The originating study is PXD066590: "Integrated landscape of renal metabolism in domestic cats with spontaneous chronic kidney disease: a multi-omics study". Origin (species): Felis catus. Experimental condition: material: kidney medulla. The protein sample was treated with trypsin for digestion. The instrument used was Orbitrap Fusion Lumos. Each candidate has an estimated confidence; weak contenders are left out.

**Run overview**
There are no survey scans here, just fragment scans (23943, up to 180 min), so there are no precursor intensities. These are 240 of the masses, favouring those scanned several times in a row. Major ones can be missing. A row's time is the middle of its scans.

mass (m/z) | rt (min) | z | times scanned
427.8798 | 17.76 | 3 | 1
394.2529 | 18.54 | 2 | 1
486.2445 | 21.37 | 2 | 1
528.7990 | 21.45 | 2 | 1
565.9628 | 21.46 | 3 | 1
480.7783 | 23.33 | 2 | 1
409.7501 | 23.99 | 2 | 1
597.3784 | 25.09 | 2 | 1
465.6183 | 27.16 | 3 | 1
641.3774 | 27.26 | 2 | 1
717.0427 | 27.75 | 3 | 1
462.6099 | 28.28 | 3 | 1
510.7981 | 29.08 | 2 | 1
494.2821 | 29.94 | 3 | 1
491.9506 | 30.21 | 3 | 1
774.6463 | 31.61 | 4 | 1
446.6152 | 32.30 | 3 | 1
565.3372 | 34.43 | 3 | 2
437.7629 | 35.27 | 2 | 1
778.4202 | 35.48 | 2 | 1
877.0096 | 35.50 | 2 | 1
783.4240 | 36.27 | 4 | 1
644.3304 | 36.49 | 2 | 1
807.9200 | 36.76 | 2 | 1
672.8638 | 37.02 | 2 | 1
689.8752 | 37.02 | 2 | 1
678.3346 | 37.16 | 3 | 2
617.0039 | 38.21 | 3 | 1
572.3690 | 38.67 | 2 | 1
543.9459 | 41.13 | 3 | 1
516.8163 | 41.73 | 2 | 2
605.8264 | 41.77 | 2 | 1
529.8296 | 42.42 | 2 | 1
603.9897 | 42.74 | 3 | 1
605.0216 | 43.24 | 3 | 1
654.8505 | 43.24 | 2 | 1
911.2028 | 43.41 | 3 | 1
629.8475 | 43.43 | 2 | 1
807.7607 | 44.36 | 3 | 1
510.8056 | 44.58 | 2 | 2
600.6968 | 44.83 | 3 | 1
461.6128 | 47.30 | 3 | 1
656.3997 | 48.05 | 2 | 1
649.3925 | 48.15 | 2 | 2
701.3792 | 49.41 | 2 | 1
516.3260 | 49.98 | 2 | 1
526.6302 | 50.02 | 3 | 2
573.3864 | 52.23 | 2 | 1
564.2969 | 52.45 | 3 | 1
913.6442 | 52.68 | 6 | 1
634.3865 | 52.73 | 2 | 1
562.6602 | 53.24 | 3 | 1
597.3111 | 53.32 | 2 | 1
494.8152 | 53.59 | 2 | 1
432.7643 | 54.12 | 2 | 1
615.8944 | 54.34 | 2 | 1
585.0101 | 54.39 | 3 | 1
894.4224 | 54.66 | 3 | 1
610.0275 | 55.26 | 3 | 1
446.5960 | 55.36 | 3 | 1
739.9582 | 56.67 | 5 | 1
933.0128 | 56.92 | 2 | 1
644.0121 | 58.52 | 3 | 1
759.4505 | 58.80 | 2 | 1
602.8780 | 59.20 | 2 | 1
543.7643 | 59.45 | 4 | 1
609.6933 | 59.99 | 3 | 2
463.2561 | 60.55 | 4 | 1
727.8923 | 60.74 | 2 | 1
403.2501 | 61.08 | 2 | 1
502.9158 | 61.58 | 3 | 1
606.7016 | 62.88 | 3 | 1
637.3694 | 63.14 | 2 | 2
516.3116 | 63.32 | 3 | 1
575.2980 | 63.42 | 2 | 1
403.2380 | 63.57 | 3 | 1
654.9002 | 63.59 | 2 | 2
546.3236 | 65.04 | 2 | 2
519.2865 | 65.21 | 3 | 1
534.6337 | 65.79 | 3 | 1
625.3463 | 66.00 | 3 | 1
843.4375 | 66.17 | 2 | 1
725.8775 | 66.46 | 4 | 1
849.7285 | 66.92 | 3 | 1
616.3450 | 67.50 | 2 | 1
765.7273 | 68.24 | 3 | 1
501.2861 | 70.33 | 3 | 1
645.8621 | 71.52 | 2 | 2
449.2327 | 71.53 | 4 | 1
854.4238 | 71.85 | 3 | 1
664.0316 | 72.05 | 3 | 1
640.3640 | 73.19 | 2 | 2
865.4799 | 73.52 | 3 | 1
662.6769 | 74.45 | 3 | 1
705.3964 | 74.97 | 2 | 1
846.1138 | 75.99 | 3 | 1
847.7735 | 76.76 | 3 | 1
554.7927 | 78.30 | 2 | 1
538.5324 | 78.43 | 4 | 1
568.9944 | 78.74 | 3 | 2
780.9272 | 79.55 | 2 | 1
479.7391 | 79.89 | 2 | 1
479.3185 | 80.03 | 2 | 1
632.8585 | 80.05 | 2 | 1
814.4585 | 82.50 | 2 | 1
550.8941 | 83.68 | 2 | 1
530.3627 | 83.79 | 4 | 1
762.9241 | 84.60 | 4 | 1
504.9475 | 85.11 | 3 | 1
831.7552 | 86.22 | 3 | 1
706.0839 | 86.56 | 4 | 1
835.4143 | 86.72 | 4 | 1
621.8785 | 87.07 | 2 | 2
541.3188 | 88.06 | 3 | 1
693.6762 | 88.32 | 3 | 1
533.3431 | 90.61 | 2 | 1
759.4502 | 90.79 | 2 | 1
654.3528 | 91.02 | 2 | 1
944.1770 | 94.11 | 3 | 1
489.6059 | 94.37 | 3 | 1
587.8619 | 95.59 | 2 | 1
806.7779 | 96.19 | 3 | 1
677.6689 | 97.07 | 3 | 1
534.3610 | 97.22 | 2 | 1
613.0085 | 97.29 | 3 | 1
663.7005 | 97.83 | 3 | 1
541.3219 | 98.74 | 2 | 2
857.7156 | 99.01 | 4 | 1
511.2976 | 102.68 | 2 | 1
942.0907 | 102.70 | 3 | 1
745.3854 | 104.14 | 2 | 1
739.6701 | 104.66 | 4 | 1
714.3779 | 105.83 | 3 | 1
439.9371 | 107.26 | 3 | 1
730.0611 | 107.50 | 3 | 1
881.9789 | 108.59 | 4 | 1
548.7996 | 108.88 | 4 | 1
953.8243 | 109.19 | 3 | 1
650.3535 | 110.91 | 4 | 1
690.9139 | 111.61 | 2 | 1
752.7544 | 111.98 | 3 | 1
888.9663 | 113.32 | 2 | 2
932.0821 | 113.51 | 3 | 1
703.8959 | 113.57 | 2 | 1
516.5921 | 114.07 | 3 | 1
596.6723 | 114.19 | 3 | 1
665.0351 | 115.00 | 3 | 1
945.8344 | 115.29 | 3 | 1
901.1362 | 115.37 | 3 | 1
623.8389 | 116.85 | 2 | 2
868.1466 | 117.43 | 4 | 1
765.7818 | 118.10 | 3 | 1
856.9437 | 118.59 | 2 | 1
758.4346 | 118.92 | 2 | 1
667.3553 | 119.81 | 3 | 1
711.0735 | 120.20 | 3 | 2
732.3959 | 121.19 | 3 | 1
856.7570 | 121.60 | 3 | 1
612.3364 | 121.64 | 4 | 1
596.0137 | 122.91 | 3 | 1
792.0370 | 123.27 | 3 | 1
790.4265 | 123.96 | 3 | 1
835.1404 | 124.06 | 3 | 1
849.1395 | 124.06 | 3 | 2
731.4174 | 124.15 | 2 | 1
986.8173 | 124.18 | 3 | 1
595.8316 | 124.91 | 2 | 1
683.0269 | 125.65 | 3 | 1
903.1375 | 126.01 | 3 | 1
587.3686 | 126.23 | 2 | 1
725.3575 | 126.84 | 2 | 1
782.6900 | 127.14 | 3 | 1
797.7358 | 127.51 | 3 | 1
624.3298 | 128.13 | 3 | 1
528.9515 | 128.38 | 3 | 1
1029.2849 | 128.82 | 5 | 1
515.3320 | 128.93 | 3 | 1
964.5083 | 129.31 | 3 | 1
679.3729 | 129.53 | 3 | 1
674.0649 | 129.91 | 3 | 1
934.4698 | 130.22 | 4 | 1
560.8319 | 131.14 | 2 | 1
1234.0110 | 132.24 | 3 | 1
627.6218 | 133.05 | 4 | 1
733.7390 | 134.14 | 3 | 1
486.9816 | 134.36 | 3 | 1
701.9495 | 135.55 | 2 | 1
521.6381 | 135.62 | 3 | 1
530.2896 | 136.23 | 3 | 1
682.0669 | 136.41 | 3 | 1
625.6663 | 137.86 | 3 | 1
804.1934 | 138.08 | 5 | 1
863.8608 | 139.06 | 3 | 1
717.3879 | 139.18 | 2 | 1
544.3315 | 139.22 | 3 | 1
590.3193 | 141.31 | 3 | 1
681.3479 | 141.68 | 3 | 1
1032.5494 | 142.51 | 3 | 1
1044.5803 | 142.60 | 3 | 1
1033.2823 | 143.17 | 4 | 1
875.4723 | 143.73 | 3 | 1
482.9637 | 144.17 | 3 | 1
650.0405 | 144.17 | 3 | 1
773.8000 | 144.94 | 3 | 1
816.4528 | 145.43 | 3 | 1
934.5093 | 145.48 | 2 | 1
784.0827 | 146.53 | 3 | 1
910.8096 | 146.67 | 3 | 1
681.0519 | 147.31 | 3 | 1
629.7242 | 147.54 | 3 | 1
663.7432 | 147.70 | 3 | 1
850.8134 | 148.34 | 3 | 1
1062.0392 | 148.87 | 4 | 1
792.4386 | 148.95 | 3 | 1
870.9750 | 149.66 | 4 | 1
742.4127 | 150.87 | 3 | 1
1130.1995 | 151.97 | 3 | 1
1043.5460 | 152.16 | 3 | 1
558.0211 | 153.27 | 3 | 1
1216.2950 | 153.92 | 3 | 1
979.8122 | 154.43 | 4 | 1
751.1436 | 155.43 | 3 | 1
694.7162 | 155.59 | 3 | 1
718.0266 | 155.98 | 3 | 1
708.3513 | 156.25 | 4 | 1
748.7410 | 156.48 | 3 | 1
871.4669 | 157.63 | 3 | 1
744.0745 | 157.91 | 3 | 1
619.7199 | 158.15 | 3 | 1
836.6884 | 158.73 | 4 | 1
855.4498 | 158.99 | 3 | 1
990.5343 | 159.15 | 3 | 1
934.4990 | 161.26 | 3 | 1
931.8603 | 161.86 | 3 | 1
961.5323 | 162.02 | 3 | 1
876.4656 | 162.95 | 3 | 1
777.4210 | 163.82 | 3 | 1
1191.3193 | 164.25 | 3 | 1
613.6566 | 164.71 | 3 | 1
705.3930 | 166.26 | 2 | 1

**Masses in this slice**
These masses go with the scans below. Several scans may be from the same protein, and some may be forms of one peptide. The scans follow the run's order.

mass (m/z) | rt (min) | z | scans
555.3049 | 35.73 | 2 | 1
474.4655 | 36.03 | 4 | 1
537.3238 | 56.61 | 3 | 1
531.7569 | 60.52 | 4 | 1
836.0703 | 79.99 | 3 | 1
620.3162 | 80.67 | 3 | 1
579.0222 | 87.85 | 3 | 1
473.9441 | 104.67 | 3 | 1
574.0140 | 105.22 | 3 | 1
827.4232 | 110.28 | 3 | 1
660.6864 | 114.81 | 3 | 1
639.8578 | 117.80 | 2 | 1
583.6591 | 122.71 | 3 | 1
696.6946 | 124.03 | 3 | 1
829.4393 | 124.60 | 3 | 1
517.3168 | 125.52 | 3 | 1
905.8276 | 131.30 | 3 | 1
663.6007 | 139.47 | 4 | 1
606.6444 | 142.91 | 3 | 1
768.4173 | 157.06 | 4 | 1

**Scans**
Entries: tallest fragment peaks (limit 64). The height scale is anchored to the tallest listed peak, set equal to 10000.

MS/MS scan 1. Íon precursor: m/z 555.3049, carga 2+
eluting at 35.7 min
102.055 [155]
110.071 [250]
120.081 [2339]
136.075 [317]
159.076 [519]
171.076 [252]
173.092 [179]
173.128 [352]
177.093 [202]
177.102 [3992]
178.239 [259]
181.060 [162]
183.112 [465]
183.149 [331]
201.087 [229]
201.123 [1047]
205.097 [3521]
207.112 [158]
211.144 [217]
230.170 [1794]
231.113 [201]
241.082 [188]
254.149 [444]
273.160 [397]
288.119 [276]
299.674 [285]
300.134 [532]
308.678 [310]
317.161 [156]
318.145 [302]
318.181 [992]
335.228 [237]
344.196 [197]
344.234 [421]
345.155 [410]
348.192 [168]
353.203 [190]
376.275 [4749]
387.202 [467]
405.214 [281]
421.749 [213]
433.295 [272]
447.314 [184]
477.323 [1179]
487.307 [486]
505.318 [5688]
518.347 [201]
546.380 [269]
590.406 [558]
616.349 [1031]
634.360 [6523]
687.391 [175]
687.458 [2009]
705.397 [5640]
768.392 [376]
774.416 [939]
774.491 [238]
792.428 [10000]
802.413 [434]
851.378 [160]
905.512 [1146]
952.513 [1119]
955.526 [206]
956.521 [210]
Peptide: GFLSAEEK[TMT6plex]
P(correct): 99%
What each peak is: y1+ +K[TMT6plex] 376.275, y2+ +E 505.318, y3+ +E 634.360, y4+ +A 705.397, y4++ 353.203, y5+ +S 792.428, y6+ +L 905.512, b2+ +GF 205.097, b3+ +L 318.181, b4+ +S 405.214, y2-H2O+ 487.307, y3-H2O+ 616.349, y4-H2O+ 687.391, y4-H2O++ 344.196, y5-H2O+ 774.416, b4-H2O+ 387.202, a2+ 177.102, int. SA 159.076, int. AE-CO 173.092, int. LS-CO 173.128, int. LS-H2O 183.112, int. AE 201.087, int. LS 201.123, int. SAE 288.119, int. FLS 348.192, imm E 102.055, imm F 120.081, whole tag 230.170

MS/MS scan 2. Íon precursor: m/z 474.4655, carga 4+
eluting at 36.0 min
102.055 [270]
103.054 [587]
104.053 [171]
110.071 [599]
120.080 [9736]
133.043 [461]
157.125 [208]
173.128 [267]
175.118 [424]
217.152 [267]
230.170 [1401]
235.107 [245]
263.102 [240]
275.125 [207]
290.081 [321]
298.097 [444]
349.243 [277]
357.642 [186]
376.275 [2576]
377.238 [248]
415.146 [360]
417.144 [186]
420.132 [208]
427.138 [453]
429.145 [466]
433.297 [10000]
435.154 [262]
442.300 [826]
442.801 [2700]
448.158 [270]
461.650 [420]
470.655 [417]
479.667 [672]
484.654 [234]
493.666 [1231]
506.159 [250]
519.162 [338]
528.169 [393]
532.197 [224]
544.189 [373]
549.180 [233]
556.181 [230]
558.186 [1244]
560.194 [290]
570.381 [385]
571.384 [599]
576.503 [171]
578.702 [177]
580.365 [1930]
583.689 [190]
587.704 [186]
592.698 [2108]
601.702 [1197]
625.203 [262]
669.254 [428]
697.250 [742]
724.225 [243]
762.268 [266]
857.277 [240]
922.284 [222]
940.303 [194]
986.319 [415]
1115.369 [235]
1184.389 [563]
Peptide: FDC[Carbamidomethyl]HHC[Carbamidomethyl]EESLFGK[TMT6plex]
P(correct): 99%
What each peak is: y1+ +K[TMT6plex] 376.275, y2+ +G 433.297, y2++ 217.152, y3+ +F 580.365, b2+ +FD 263.102, b4+ +C[Carbamidomethyl]H 560.194, b5+ +H 697.250, b6+ +C[Carbamidomethyl] 857.277, b6++ 429.145, b7+ +E 986.319, b7++ 493.666, b8+ +E 1115.369, b8++ 558.186, b9++ +S 601.702, b8-H2O++ 549.180, b9-H2O+ 1184.389, b9-H2O++ 592.698, a2+ 235.107, a4+ 532.197, a5+ 669.254, int. HH 275.125, int. C[Carbamidomethyl]E 290.081, int. C[Carbamidomethyl]H 298.097, int. HC[Carbamidomethyl]E 427.138, int. C[Carbamidomethyl]HH 435.154, int. HC[Carbamidomethyl]EE 556.181, imm E 102.055, imm H 110.071, imm F 120.080, imm C(cam) 133.043, whole tag 230.170

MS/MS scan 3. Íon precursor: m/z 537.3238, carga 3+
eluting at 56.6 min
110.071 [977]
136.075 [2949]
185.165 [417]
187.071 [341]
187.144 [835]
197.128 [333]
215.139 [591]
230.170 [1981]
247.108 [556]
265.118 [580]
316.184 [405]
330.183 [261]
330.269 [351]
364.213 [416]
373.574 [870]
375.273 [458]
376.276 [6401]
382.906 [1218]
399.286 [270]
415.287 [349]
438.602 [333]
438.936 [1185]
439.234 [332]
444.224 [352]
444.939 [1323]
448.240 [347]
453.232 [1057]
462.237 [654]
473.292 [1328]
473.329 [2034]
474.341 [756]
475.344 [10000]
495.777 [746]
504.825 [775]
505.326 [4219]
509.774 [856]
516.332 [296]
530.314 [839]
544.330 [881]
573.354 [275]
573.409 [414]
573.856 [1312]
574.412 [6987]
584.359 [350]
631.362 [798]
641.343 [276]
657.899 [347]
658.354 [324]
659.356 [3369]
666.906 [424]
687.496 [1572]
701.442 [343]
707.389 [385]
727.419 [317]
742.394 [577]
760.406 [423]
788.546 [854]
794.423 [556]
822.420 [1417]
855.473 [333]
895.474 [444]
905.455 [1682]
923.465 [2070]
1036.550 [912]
Peptide: DK[TMT6plex]GEYTLVVK[TMT6plex]
P(correct): 99%
What each peak is: y1+ +K[TMT6plex] 376.276, y2+ +V 475.344, y3+ +V 574.412, y4+ +L 687.496, y5+ +T 788.546, b2+ +DK[TMT6plex] 473.292, b3+ +G 530.314, b4+ +E 659.356, b4++ 330.183, b5+ +Y 822.420, b6+ +T 923.465, b6++ 462.237, b7+ +L 1036.550, b4-H2O+ 641.343, b6-H2O+ 905.455, b6-H2O++ 453.232, b7-H2O++ 509.774, a4+ 631.362, a5+ 794.423, a6+ 895.474, int. GE 187.071, int. TL-CO 187.144, int. TL-H2O 197.128, int. TL 215.139, int. YT-H2O 247.108, int. YT 265.118, int. K[TMT6plex]G 415.287, int. K[TMT6plex]GE 544.330, int. K[TMT6plex]GEY 707.389, imm Y 136.075, whole tag 230.170

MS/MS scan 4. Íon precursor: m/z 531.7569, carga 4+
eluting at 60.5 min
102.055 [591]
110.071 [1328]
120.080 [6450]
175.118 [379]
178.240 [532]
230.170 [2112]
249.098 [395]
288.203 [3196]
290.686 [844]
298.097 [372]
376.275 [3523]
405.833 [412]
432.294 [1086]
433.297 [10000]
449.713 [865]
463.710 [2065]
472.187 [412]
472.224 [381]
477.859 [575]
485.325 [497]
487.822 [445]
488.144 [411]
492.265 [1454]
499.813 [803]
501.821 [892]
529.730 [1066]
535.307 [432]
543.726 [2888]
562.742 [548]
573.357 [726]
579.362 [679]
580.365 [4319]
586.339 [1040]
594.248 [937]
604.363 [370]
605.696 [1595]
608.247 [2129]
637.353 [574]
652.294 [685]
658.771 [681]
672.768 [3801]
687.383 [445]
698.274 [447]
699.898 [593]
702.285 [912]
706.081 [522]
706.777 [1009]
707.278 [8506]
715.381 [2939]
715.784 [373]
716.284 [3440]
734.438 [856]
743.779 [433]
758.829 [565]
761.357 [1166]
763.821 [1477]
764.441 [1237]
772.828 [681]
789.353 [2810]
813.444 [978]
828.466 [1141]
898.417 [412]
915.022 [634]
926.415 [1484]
Against scan 2, this peptide measures about 229.17 Da heavier. Shared peaks include that scan's y1+, y2+ and y3+. Moved by the same mass, divided by the ion's charge: scan 2's b2+ to 492.265, b4+ to 789.353, b5+ to 926.415, b6++ to 543.726, b7++ to 608.247.
Peptide: [TMT6plex]-FDC[Carbamidomethyl]HHC[Carbamidomethyl]EESLFGK[TMT6plex]
P(correct): 99%
What each peak is: y1+ +K[TMT6plex] 376.275, y2+ +G 433.297, y3+ +F 580.365, y3++ 290.686, b2+ +[TMT6plex]-FD 492.265, b3+ +C[Carbamidomethyl] 652.294, b4+ +H 789.353, b5+ +H 926.415, b5++ 463.710, b6++ +C[Carbamidomethyl] 543.726, b7++ +E 608.247, b7+++ 405.833, b8++ +E 672.768, b9++ +S 716.284, b9+++ 477.859, b10++ +L 772.828, b9-H2O++ 707.278, b10-H2O++ 763.821, a4+ 761.357, a5+ 898.417, int. C[Carbamidomethyl]H 298.097, imm E 102.055, imm H 110.071, imm F 120.080, whole tag 230.170

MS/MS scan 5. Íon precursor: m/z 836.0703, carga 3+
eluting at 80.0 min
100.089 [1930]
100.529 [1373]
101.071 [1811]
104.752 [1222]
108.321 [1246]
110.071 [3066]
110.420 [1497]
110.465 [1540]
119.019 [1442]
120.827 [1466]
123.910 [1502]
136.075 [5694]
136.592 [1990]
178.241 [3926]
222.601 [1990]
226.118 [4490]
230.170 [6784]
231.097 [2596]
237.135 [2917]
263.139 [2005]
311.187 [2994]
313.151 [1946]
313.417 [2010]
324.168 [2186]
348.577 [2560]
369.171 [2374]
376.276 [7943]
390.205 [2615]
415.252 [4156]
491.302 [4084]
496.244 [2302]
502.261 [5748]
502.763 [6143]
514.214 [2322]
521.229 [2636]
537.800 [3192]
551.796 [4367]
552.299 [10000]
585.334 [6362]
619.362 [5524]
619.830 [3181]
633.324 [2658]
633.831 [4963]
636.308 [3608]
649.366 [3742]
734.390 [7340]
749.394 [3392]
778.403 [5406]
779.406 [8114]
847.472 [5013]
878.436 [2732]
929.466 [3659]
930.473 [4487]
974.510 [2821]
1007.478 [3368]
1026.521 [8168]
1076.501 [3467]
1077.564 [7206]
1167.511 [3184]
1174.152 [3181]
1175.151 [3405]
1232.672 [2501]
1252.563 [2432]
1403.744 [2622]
Peptide: VHSPSGALEEC[Carbamidomethyl]YVTEIDQDK[TMT6plex]
P(correct): 99%
What each peak is: y1+ +K[TMT6plex] 376.276, y2+ +D 491.302, y3+ +Q 619.362, y4+ +D 734.390, y5+ +I 847.472, y7+ +TE 1077.564, b2+ +VH 237.135, b3+ +S 324.168, b7+ 636.308, b8+ +L 749.394, b9+ +E 878.436, b10+ +E 1007.478, b11+ +C[Carbamidomethyl] 1167.511, int. PSGA 313.151, imm Q 101.071, imm H 110.071, imm Y 136.075, whole tag 230.170

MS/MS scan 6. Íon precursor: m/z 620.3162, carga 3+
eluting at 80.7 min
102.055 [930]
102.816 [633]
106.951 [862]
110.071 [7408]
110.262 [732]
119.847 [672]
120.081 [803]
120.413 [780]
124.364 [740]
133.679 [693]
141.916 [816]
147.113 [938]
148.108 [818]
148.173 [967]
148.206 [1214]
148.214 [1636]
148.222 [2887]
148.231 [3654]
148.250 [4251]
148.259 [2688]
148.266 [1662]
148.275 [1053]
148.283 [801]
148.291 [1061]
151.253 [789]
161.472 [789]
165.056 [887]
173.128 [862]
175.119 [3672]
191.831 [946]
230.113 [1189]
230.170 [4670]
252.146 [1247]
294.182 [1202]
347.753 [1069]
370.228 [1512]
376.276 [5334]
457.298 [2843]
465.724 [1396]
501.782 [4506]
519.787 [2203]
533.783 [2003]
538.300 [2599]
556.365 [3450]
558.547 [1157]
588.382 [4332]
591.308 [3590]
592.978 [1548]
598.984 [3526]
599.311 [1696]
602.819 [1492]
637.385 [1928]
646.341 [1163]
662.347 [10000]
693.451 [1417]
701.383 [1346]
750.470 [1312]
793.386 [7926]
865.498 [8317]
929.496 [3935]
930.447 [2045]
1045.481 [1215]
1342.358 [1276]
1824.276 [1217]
Peptide: [TMT6plex]-M[Oxidation]GPLGLDHMASSIER
P(correct): 99%
What each peak is: y1+ +R 175.119, y5+ 591.308, y6+ +A 662.347, y7+ +M 793.386, y8+ +H 930.447, y8++ 465.724, y9+ +D 1045.481, b5+ 701.383, b7+ +LD 929.496, b8++ +H 533.783, b9++ +M 599.311, b2-CH4SO+ 370.228, b5-CH4SO+ 637.385, b6-CH4SO+ 750.470, b7-CH4SO+ 865.498, prec-CH4SO+++ 598.984, imm E 102.055, imm H 110.071, whole tag 230.170

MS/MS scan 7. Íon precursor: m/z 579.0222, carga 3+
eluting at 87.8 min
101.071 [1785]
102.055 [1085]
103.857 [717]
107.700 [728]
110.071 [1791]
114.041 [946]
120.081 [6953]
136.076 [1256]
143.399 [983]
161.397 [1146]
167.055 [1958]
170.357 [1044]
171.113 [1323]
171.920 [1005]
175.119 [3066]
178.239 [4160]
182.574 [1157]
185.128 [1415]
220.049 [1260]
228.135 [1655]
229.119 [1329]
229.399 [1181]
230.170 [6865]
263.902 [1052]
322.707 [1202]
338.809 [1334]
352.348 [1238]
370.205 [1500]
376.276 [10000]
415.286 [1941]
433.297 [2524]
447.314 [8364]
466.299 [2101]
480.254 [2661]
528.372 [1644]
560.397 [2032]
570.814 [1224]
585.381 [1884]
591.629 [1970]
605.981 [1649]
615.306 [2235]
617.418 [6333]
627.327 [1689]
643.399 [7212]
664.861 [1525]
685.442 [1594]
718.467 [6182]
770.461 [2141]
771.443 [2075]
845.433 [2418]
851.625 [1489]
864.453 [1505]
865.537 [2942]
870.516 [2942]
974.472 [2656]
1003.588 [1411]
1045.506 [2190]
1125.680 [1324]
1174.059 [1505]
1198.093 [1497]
Peptide: GK[TMT6plex]LDVQFTGLAK[TMT6plex]
P(correct): 99%
What each peak is: y1+ +K[TMT6plex] 376.276, y2+ +A 447.314, y3+ +L 560.397, y4+ +G 617.418, y5+ +T 718.467, y6+ +F 865.537, b2+ +GK[TMT6plex] 415.286, b3+ +L 528.372, b4+ +D 643.399, int. K[TMT6plex]LDV 685.442, imm Q 101.071, imm F 120.081, whole tag 230.170

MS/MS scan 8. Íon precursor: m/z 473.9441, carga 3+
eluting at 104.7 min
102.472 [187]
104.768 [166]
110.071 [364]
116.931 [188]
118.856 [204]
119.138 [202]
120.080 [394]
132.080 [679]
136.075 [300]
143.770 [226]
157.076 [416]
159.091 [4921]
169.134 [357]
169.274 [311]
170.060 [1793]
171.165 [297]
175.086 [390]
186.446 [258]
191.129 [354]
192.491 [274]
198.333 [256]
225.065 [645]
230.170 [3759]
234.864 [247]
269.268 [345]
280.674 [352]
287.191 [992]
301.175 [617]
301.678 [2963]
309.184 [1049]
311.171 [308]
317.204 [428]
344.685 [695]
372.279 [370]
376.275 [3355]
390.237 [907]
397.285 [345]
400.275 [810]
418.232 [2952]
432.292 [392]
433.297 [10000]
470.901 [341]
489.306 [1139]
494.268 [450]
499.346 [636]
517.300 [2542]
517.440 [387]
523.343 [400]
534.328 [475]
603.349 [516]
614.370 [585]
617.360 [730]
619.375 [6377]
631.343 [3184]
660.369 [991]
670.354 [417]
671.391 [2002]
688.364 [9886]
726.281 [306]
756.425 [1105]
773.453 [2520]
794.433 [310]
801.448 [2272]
Peptide: [TMT6plex]-GMVNGLWGK[TMT6plex]
P(correct): 99%
What each peak is: y1+ +K[TMT6plex] 376.275, y2+ +G 433.297, y3+ +W 619.375, b1+ +[TMT6plex]-G 287.191, b2+ +M 418.232, b3+ +V 517.300, b4+ +N 631.343, b5+ +G 688.364, b6+ +L 801.448, y3-NH3++ 301.678, b5-H2O+ 670.354, a2+ 390.237, a3+ 489.306, a4+ 603.349, a5+ 660.369, a6+ 773.453, imm W 159.091, whole tag 230.170

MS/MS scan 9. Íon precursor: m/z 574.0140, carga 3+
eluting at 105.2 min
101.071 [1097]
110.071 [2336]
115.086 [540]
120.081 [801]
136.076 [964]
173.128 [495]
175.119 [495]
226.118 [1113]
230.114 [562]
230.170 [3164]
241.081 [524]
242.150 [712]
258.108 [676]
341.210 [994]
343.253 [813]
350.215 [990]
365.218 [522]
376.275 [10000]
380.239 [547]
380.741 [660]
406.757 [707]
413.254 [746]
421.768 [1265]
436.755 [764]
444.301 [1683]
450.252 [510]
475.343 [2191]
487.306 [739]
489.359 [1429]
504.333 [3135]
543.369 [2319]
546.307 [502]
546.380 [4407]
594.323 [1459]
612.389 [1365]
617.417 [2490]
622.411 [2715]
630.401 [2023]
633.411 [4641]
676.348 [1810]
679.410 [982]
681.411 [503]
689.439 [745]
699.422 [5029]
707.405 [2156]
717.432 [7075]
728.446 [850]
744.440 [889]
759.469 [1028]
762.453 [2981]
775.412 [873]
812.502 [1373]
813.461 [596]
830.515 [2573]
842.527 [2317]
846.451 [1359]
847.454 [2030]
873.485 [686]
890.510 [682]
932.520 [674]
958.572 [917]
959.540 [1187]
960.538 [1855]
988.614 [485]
Peptide: [TMT6plex]-LTVSSLQESGLK[TMT6plex]
P(correct): 99%
What each peak is: y1+ +K[TMT6plex] 376.275, y2+ +L 489.359, y3+ +G 546.380, y4+ +S 633.411, y5+ +E 762.453, y6+ +Q 890.510, b1+ +[TMT6plex]-L 343.253, b2+ +T 444.301, b3+ +V 543.369, b4+ +S 630.401, b5+ +S 717.432, b6+ +L 830.515, b7+ +Q 958.572, y5-H2O+ 744.440, y6-NH3+ 873.485, y6-H2O++ 436.755, b4-H2O+ 612.389, b5-H2O+ 699.422, b6-H2O+ 812.502, a5+ 689.439, int. QE-CO 230.114, int. LQ 242.150, int. QE 258.108, imm Q 101.071, whole tag 230.170

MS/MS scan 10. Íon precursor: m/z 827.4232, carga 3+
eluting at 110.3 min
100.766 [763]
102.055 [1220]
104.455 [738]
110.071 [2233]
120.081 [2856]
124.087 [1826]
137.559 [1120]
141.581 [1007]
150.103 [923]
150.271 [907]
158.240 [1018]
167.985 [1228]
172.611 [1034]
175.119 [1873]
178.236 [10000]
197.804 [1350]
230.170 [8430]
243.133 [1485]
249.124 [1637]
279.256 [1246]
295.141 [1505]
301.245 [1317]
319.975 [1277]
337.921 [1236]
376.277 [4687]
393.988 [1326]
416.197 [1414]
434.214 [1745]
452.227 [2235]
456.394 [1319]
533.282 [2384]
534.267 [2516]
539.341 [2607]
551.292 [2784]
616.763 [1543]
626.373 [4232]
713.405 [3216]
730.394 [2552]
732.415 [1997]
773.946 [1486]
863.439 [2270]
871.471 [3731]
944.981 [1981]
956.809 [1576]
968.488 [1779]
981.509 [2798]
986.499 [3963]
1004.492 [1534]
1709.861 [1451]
Peptide: QHSVVPSQIFELEDGTSSYK[TMT6plex]
P(correct): 90%
What each peak is: y1+ +K[TMT6plex] 376.277, y2+ +Y 539.341, y3+ +S 626.373, y4+ +S 713.405, y6+ +GT 871.471, y7+ +D 986.499, b4+ 452.227, b5+ +V 551.292, b8+ +PSQ 863.439, y7-H2O+ 968.488, b4-H2O+ 434.214, b5-H2O+ 533.282, b5-NH3+ 534.267, int. EL 243.133, imm E 102.055, imm H 110.071, imm F 120.081, whole tag 230.170

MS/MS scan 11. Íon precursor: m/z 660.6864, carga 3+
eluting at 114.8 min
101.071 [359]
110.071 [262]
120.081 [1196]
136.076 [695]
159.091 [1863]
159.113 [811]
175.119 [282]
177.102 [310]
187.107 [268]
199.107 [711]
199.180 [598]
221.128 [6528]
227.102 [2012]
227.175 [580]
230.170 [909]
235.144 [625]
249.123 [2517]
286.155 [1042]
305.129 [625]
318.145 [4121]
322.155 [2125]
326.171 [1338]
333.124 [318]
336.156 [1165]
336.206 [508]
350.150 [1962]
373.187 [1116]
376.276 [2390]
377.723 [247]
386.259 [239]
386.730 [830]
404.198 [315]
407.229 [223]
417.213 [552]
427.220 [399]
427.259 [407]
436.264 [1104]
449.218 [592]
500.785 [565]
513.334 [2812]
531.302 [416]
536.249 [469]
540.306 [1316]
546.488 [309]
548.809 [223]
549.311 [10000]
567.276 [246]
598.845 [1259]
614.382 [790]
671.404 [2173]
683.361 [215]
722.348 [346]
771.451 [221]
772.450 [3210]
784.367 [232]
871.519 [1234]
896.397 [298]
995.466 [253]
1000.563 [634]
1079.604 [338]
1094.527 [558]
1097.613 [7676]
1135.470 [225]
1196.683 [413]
Peptide: TFSVWYVPEVTGTHK[TMT6plex]
P(correct): 99%
What each peak is: y1+ +K[TMT6plex] 376.276, y2+ +H 513.334, y3+ +T 614.382, y4+ +G 671.404, y4++ 336.206, y5+ +T 772.450, y5++ 386.730, y6+ +V 871.519, y6++ 436.264, y7+ +E 1000.563, y7++ 500.785, y8+ +P 1097.613, y8++ 549.311, y9+ +V 1196.683, y9++ 598.845, b2+ +TF 249.123, b3+ +S 336.156, b6+ +VWY 784.367, y5-H2O++ 377.723, y6-H2O++ 427.259, y8-H2O+ 1079.604, y8-H2O++ 540.306, b3-H2O+ 318.145, b4-H2O+ 417.213, a2+ 221.128, int. SV-CO 159.113, int. SV 187.107, int. PE-CO 199.107, int. PE 227.102, int. VW 286.155, int. WY-CO 322.155, int. VPE 326.171, int. WY 350.150, int. SVW 373.187, int. PEVT 427.220, int. VWY 449.218, int. SVWY 536.249, imm H 110.071, imm F 120.081, imm Y 136.076, imm W 159.091, whole tag 230.170

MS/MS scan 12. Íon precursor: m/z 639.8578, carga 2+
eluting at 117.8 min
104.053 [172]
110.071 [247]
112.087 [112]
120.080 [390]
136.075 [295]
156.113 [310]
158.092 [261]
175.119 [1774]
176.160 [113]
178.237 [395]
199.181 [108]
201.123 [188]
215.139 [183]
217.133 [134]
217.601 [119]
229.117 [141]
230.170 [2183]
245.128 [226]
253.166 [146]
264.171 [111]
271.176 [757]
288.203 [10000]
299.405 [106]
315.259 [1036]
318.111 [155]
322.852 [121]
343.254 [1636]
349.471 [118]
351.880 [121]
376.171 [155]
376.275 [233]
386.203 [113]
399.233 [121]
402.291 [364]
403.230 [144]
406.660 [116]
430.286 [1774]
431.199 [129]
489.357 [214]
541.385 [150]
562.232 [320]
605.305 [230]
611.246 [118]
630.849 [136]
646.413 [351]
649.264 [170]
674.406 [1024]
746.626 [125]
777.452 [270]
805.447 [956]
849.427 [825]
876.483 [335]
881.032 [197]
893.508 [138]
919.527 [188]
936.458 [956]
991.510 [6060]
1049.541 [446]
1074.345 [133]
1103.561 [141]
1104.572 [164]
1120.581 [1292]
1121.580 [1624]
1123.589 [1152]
Peptide: [TMT6plex]-LSPFMADIR
P(correct): 99%
What each peak is: y1+ +R 175.119, y2+ +I 288.203, y3+ +D 403.230, y5+ +MA 605.305, y7+ +PF 849.427, y8+ +S 936.458, b1+ +[TMT6plex]-L 343.254, b2+ +S 430.286, b4+ +PF 674.406, b5+ +M 805.447, b6+ +A 876.483, b7+ +D 991.510, y1-NH3+ 158.092, y2-NH3+ 271.176, y3-NH3+ 386.203, a1+ 315.259, a2+ 402.291, a4+ 646.413, a5+ 777.452, prec-H2O++ 630.849, int. DI-CO 201.123, int. PF-CO 217.133, int. DI 229.117, int. PF 245.128, int. MAD 318.111, int. PFM 376.171, int. MADI 431.199, int. PFMAD 562.232, imm M 104.053, imm R-NH3 112.087, imm F 120.080, whole tag 230.170

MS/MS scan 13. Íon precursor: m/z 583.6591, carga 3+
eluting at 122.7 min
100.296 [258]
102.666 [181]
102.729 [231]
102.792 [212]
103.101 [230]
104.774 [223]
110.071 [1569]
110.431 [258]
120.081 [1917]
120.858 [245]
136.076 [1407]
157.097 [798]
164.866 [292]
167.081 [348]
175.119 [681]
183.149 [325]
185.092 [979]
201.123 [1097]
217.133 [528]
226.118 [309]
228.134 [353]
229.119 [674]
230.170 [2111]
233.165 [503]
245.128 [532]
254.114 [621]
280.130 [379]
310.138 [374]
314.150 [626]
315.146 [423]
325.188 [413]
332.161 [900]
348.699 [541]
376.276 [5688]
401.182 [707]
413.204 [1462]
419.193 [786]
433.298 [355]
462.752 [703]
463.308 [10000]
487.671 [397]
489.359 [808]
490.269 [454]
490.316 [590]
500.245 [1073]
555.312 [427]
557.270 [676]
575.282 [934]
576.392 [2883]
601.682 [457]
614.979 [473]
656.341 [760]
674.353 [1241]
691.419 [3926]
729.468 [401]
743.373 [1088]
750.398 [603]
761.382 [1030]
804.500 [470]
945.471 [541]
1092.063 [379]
Peptide: SPFSVGVSPSLDLSK[TMT6plex]
P(correct): 99%
What each peak is: y1+ +K[TMT6plex] 376.276, y2+ +S 463.308, y3+ +L 576.392, y4+ +D 691.419, y5+ +L 804.500, b2+ +SP 185.092, b3+ +F 332.161, b4+ +S 419.193, b6+ +VG 575.282, b7+ +V 674.353, b8+ +S 761.382, b10+ +PS 945.471, b2-H2O+ 167.081, b3-H2O+ 314.150, b4-H2O+ 401.182, b6-H2O+ 557.270, b7-H2O+ 656.341, b8-H2O+ 743.373, a2+ 157.097, int. SL 201.123, int. PF-CO 217.133, int. LD 229.119, int. PF 245.128, int. PSLD 413.204, imm F 120.081, whole tag 230.170

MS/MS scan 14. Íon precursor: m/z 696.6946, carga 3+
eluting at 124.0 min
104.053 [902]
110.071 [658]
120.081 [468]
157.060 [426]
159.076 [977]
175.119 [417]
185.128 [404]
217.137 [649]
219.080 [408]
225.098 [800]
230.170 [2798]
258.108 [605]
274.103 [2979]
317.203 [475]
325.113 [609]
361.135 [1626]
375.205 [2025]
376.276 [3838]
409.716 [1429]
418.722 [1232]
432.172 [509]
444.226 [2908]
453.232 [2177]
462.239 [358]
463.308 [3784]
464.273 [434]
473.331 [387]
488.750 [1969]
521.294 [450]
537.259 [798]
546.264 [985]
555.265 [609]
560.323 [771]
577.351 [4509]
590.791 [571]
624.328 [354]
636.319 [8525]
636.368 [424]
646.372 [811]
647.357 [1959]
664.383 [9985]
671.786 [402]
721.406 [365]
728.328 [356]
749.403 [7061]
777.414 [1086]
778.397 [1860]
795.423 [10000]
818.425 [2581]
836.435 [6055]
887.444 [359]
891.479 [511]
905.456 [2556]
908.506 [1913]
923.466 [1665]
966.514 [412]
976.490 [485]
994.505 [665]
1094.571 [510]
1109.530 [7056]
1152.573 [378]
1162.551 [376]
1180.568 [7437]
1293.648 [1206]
Peptide: [TMT6plex]-SFGDLSSADAIMSNSK[TMT6plex]
P(correct): 99%
What each peak is: y1+ +K[TMT6plex] 376.276, y2+ +S 463.308, y3+ +N 577.351, y4+ +S 664.383, y5+ +M 795.423, y6+ +I 908.506, y8+ +DA 1094.571, b1+ +[TMT6plex]-S 317.203, b2+ +F 464.273, b3+ +G 521.294, b4+ +D 636.319, b5+ +L 749.403, b6+ +S 836.435, b7+ +S 923.466, b8+ +A 994.505, b9+ +D 1109.530, b10+ +A 1180.568, b11+ +I 1293.648, y3-NH3+ 560.323, y4-H2O+ 646.372, y4-NH3+ 647.357, y5-H2O+ 777.414, y5-NH3+ 778.397, y6-NH3+ 891.479, b6-H2O+ 818.425, b7-H2O+ 905.456, b8-H2O+ 976.490, b10-H2O+ 1162.551, a5+ 721.406, a8+ 966.514, a10+ 1152.573, int. SA 159.076, int. AI 185.128, int. MS 219.080, int. ADA 258.108, int. SAD 274.103, int. SSAD 361.135, imm M 104.053, imm F 120.081, whole tag 230.170

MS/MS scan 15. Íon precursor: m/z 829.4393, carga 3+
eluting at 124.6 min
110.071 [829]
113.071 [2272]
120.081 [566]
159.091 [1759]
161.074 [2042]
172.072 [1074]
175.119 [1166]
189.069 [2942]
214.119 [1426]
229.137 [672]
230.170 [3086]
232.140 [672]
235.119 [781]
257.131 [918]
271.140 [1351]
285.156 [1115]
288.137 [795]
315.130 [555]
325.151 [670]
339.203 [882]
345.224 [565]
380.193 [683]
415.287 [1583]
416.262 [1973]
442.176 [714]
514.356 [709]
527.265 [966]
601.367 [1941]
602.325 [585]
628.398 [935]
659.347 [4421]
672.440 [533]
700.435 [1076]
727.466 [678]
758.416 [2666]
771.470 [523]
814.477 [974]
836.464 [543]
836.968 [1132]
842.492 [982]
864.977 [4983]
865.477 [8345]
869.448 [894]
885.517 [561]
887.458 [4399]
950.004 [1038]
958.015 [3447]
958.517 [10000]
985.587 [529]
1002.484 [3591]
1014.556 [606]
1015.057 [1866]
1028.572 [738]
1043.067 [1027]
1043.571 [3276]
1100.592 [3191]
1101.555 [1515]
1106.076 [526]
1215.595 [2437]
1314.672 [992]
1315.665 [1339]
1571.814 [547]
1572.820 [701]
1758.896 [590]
Peptide: GMVNGLWGK[TMT6plex]VNVDEVGGEALGR
P(correct): 99%
What each peak is: y1+ +R 175.119, y2+ +G 232.140, y3+ +L 345.224, y4+ +A 416.262, y6+ +GE 602.325, y7+ +G 659.347, y8+ +V 758.416, y9+ +E 887.458, y10+ +D 1002.484, y11+ +V 1101.555, y12+ +N 1215.595, y13+ +V 1314.672, y14++ +K[TMT6plex] 836.464, y15++ +G 864.977, y16++ +W 958.015, y17++ +L 1014.556, y18++ +G 1043.067, b2+ +GM 189.069, b3+ +V 288.137, y9-H2O+ 869.448, b5-NH3+ 442.176, a2+ 161.074, int. NG 172.072, int. VN 214.119, int. VNG 271.140, int. NGL 285.156, int. GGEA 315.130, int. GK[TMT6plex] 415.287, int. GK[TMT6plex]V 514.356, int. WGK[TMT6plex] 601.367, int. GK[TMT6plex]VN 628.398, int. WGK[TMT6plex]V 700.435, imm W 159.091, whole tag 230.170, y15++ isotope 865.477, y13+ isotope 1315.665

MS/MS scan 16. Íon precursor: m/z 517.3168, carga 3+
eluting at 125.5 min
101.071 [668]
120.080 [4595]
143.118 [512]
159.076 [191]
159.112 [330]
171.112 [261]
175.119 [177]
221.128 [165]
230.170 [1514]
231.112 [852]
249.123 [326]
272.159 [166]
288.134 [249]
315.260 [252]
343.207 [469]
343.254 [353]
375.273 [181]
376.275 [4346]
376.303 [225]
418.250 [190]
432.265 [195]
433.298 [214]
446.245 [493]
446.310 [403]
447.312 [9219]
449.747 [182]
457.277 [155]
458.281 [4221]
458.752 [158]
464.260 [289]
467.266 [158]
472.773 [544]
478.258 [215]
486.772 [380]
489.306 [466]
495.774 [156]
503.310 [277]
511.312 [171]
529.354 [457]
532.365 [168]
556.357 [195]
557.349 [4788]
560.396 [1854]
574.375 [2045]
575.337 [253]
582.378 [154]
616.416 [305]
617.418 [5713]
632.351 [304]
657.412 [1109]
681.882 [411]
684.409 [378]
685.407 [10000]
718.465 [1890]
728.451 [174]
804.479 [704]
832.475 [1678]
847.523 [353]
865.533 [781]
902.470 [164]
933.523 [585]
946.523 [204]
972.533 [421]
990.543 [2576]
Compared with scan 7, the neutral mass is about 185.12 Da lighter. Shared peaks include scan 7's y1+, y2+, y3+, y4+, y5+ and y6+. Moved by the same mass: scan 7's b3+ to 343.254 (b1+ here), b4+ to 458.281 (b2+ here).
Peptide: [TMT6plex]-LDVQFTGLAK[TMT6plex]
P(correct): 99%
What each peak is: y1+ +K[TMT6plex] 376.275, y2+ +A 447.312, y3+ +L 560.396, y4+ +G 617.418, y5+ +T 718.465, y6+ +F 865.533, b1+ +[TMT6plex]-L 343.254, b2+ +D 458.281, b3+ +V 557.349, b4+ +Q 685.407, b5+ +F 832.475, b6+ +T 933.523, b7+ +G 990.543, y6-H2O+ 847.523, b7-H2O+ 972.533, a1+ 315.260, a3+ 529.354, a4+ 657.412, a5+ 804.479, prec-H2O+++ 511.312, int. GL-CO 143.118, int. TG 159.076, int. GL 171.112, int. FT-CO 221.128, int. FT-H2O 231.112, int. FT 249.123, int. TGL 272.159, imm Q 101.071, imm F 120.080, whole tag 230.170

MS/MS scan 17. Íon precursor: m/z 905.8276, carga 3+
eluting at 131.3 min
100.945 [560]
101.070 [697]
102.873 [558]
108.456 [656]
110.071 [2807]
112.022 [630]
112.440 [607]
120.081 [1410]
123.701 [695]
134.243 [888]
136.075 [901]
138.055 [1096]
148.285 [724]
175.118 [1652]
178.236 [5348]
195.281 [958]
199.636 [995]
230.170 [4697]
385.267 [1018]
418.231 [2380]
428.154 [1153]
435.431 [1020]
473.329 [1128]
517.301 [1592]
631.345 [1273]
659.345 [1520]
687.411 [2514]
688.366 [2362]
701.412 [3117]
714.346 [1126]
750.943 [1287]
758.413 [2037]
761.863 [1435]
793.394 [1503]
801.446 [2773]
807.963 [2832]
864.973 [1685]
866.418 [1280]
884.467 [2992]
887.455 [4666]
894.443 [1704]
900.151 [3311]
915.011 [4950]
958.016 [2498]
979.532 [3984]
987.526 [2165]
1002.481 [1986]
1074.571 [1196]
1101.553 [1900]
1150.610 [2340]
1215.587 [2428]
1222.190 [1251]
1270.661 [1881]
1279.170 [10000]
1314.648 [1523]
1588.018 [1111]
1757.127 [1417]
Compared with scan 15, this peptide measures about 229.16 Da heavier. Recurring here: scan 15's y8+, y9+, y10+, y11+, y12+, y13+, y15++ and y16++. Moved by the same mass: scan 15's b2+ to 418.231, b3+ to 517.301.
Peptide: [TMT6plex]-GMVNGLWGK[TMT6plex]VNVDEVGGEALGR
P(correct): 99%
What each peak is: y1+ +R 175.118, y7+ 659.345, y8+ +V 758.413, y9+ +E 887.455, y10+ +D 1002.481, y11+ +V 1101.553, y12+ +N 1215.587, y13+ +V 1314.648, y15++ +GK[TMT6plex] 864.973, y16++ +W 958.016, b2+ +[TMT6plex]-GM 418.231, b3+ +V 517.301, b4+ +N 631.345, b5+ +G 688.366, b6+ +L 801.446, b7+ +W 987.526, b9++ +GK[TMT6plex] 701.412, b10++ +V 750.943, b11++ +N 807.963, b13++ +VD 915.011, b14++ +E 979.532, b18++ 1150.610, prec-NH3+++ 900.151, whole tag 230.170

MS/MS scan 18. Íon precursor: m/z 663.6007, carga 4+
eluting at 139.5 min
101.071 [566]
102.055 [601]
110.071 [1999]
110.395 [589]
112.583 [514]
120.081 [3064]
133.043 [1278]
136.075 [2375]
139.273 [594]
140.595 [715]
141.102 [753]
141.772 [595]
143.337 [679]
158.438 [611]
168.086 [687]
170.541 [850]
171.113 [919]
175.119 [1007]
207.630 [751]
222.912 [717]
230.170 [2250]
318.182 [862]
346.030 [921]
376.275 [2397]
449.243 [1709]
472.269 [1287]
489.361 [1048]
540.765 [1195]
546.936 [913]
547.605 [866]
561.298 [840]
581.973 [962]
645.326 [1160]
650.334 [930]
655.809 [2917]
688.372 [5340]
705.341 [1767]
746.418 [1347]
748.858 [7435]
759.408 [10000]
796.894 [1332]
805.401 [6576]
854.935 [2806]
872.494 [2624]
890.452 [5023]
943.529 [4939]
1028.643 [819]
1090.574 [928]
Peptide: [TMT6plex]-TIEDAIAVLSVTEEAADRHPER
P(correct): 90%
What each peak is: y1+ +R 175.119, y9++ 540.765, y11++ +TE 655.809, y12++ +V 705.341, y13++ +S 748.858, y14++ +L 805.401, y15++ +V 854.935, y16++ +A 890.452, b4+ 688.372, b5+ +A 759.408, b6+ +I 872.494, b7+ +A 943.529, y14-NH3++ 796.894, int. AV 171.113, imm E 102.055, imm H 110.071, whole tag 230.170

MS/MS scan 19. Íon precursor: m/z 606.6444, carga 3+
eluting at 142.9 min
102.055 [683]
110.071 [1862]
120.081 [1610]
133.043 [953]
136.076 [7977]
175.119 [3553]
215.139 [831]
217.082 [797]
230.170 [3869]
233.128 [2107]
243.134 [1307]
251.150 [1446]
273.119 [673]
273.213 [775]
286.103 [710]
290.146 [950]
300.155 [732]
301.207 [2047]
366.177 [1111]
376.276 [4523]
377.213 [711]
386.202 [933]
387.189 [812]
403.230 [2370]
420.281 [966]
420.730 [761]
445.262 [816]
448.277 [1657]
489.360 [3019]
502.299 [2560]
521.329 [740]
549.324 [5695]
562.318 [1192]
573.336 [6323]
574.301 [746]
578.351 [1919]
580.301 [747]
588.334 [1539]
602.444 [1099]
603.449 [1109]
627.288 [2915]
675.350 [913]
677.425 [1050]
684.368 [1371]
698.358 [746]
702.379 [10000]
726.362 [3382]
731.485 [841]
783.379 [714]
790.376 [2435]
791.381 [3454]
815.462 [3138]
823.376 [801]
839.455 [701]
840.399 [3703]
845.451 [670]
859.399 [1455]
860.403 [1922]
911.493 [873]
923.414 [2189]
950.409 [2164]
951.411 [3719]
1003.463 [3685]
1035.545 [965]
Peptide: no peptide assigned

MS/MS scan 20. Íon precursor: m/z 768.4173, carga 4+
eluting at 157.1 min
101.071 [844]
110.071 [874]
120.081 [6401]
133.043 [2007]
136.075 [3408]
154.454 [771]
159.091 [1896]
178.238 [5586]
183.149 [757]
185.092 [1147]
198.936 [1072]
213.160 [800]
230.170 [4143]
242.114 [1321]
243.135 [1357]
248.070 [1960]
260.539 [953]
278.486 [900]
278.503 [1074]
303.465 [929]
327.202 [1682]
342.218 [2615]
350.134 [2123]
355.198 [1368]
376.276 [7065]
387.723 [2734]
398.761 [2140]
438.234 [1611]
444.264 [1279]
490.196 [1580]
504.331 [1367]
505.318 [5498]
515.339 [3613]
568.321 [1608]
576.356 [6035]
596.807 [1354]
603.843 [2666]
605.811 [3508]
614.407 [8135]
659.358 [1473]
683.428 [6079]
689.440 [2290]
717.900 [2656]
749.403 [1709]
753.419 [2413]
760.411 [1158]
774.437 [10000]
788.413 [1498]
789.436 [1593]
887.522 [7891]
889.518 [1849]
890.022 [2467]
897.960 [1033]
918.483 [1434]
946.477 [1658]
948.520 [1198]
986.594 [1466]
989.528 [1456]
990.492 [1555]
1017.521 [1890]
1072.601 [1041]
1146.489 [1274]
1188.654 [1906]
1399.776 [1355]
Peptide: [TMT6plex]-GATGHLLGAAGAVEAAFTALAC[Carbamidomethyl]YYQK[TMT6plex] with an M+1 precursor
P(correct): 70%
What each peak is: y1+ +K[TMT6plex] 376.276, y2+ +Q 504.331, y5+ +C[Carbamidomethyl]YY 990.492, b11++ 568.321, b12++ +A 603.843, b14++ +VE 717.900, b15++ +A 753.419, b19++ 948.520, imm Q 101.071, imm H 110.071, imm F 120.081, imm C(cam) 133.043, imm Y 136.075, whole tag 230.170

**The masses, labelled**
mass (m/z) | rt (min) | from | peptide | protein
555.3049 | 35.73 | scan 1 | GFLSAEEK[TMT6plex] | a variant or close relative of HBB
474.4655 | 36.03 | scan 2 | FDC[Carbamidomethyl]HHC[Carbamidomethyl]EESLFGK[TMT6plex] | FHL2
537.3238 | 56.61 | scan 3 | DK[TMT6plex]GEYTLVVK[TMT6plex] | FLNA
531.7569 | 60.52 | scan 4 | [TMT6plex]-FDC[Carbamidomethyl]HHC[Carbamidomethyl]EESLFGK[TMT6plex] | FHL2
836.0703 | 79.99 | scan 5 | VHSPSGALEEC[Carbamidomethyl]YVTEIDQDK[TMT6plex] | FLNA
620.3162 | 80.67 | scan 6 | [TMT6plex]-M[Oxidation]GPLGLDHMASSIER | HNRNPM
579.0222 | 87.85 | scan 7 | GK[TMT6plex]LDVQFTGLAK[TMT6plex] | FLNA
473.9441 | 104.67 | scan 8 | [TMT6plex]-GMVNGLWGK[TMT6plex] | a variant or close relative of HBB
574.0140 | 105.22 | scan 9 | [TMT6plex]-LTVSSLQESGLK[TMT6plex] | FLNA
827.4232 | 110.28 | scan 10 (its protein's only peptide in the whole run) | QHSVVPSQIFELEDGTSSYK[TMT6plex] | HNRNPLL (rests on one peptide)
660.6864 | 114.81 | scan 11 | TFSVWYVPEVTGTHK[TMT6plex] | FLNA
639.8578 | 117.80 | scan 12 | [TMT6plex]-LSPFMADIR | FLNA
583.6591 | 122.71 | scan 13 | SPFSVGVSPSLDLSK[TMT6plex] | FLNA
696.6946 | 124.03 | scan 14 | [TMT6plex]-SFGDLSSADAIMSNSK[TMT6plex] | a variant or close relative of HBB
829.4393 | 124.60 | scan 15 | GMVNGLWGK[TMT6plex]VNVDEVGGEALGR | a variant or close relative of HBB
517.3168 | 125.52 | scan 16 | [TMT6plex]-LDVQFTGLAK[TMT6plex] | FLNA
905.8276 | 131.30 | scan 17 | [TMT6plex]-GMVNGLWGK[TMT6plex]VNVDEVGGEALGR | a variant or close relative of HBB
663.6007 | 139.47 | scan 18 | [TMT6plex]-TIEDAIAVLSVTEEAADRHPER | PRKRIP1
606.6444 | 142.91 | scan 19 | unassigned | -
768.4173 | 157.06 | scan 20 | [TMT6plex]-GATGHLLGAAGAVEAAFTALAC[Carbamidomethyl]YYQK[TMT6plex] with an M+1 precursor (uncertain) | OXSM, if the peptide is right

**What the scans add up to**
- Scans 1, 8, 14, 15 and 17: 4 peptides of Hemoglobin subunit beta-A/B (HBB, P07412) or of its close relatives.
- Scans 3, 5, 7, 9, 11, 12, 13 and 16: 8 peptides of Calponin-homology (CH) domain-containing protein (FLNA, A0ABI7VSR4). These scans cover residues 341-355, 656-664, 905-916, 959-973, 2335-2346, 2368-2387 and 2622-2631 of its 2647 residues.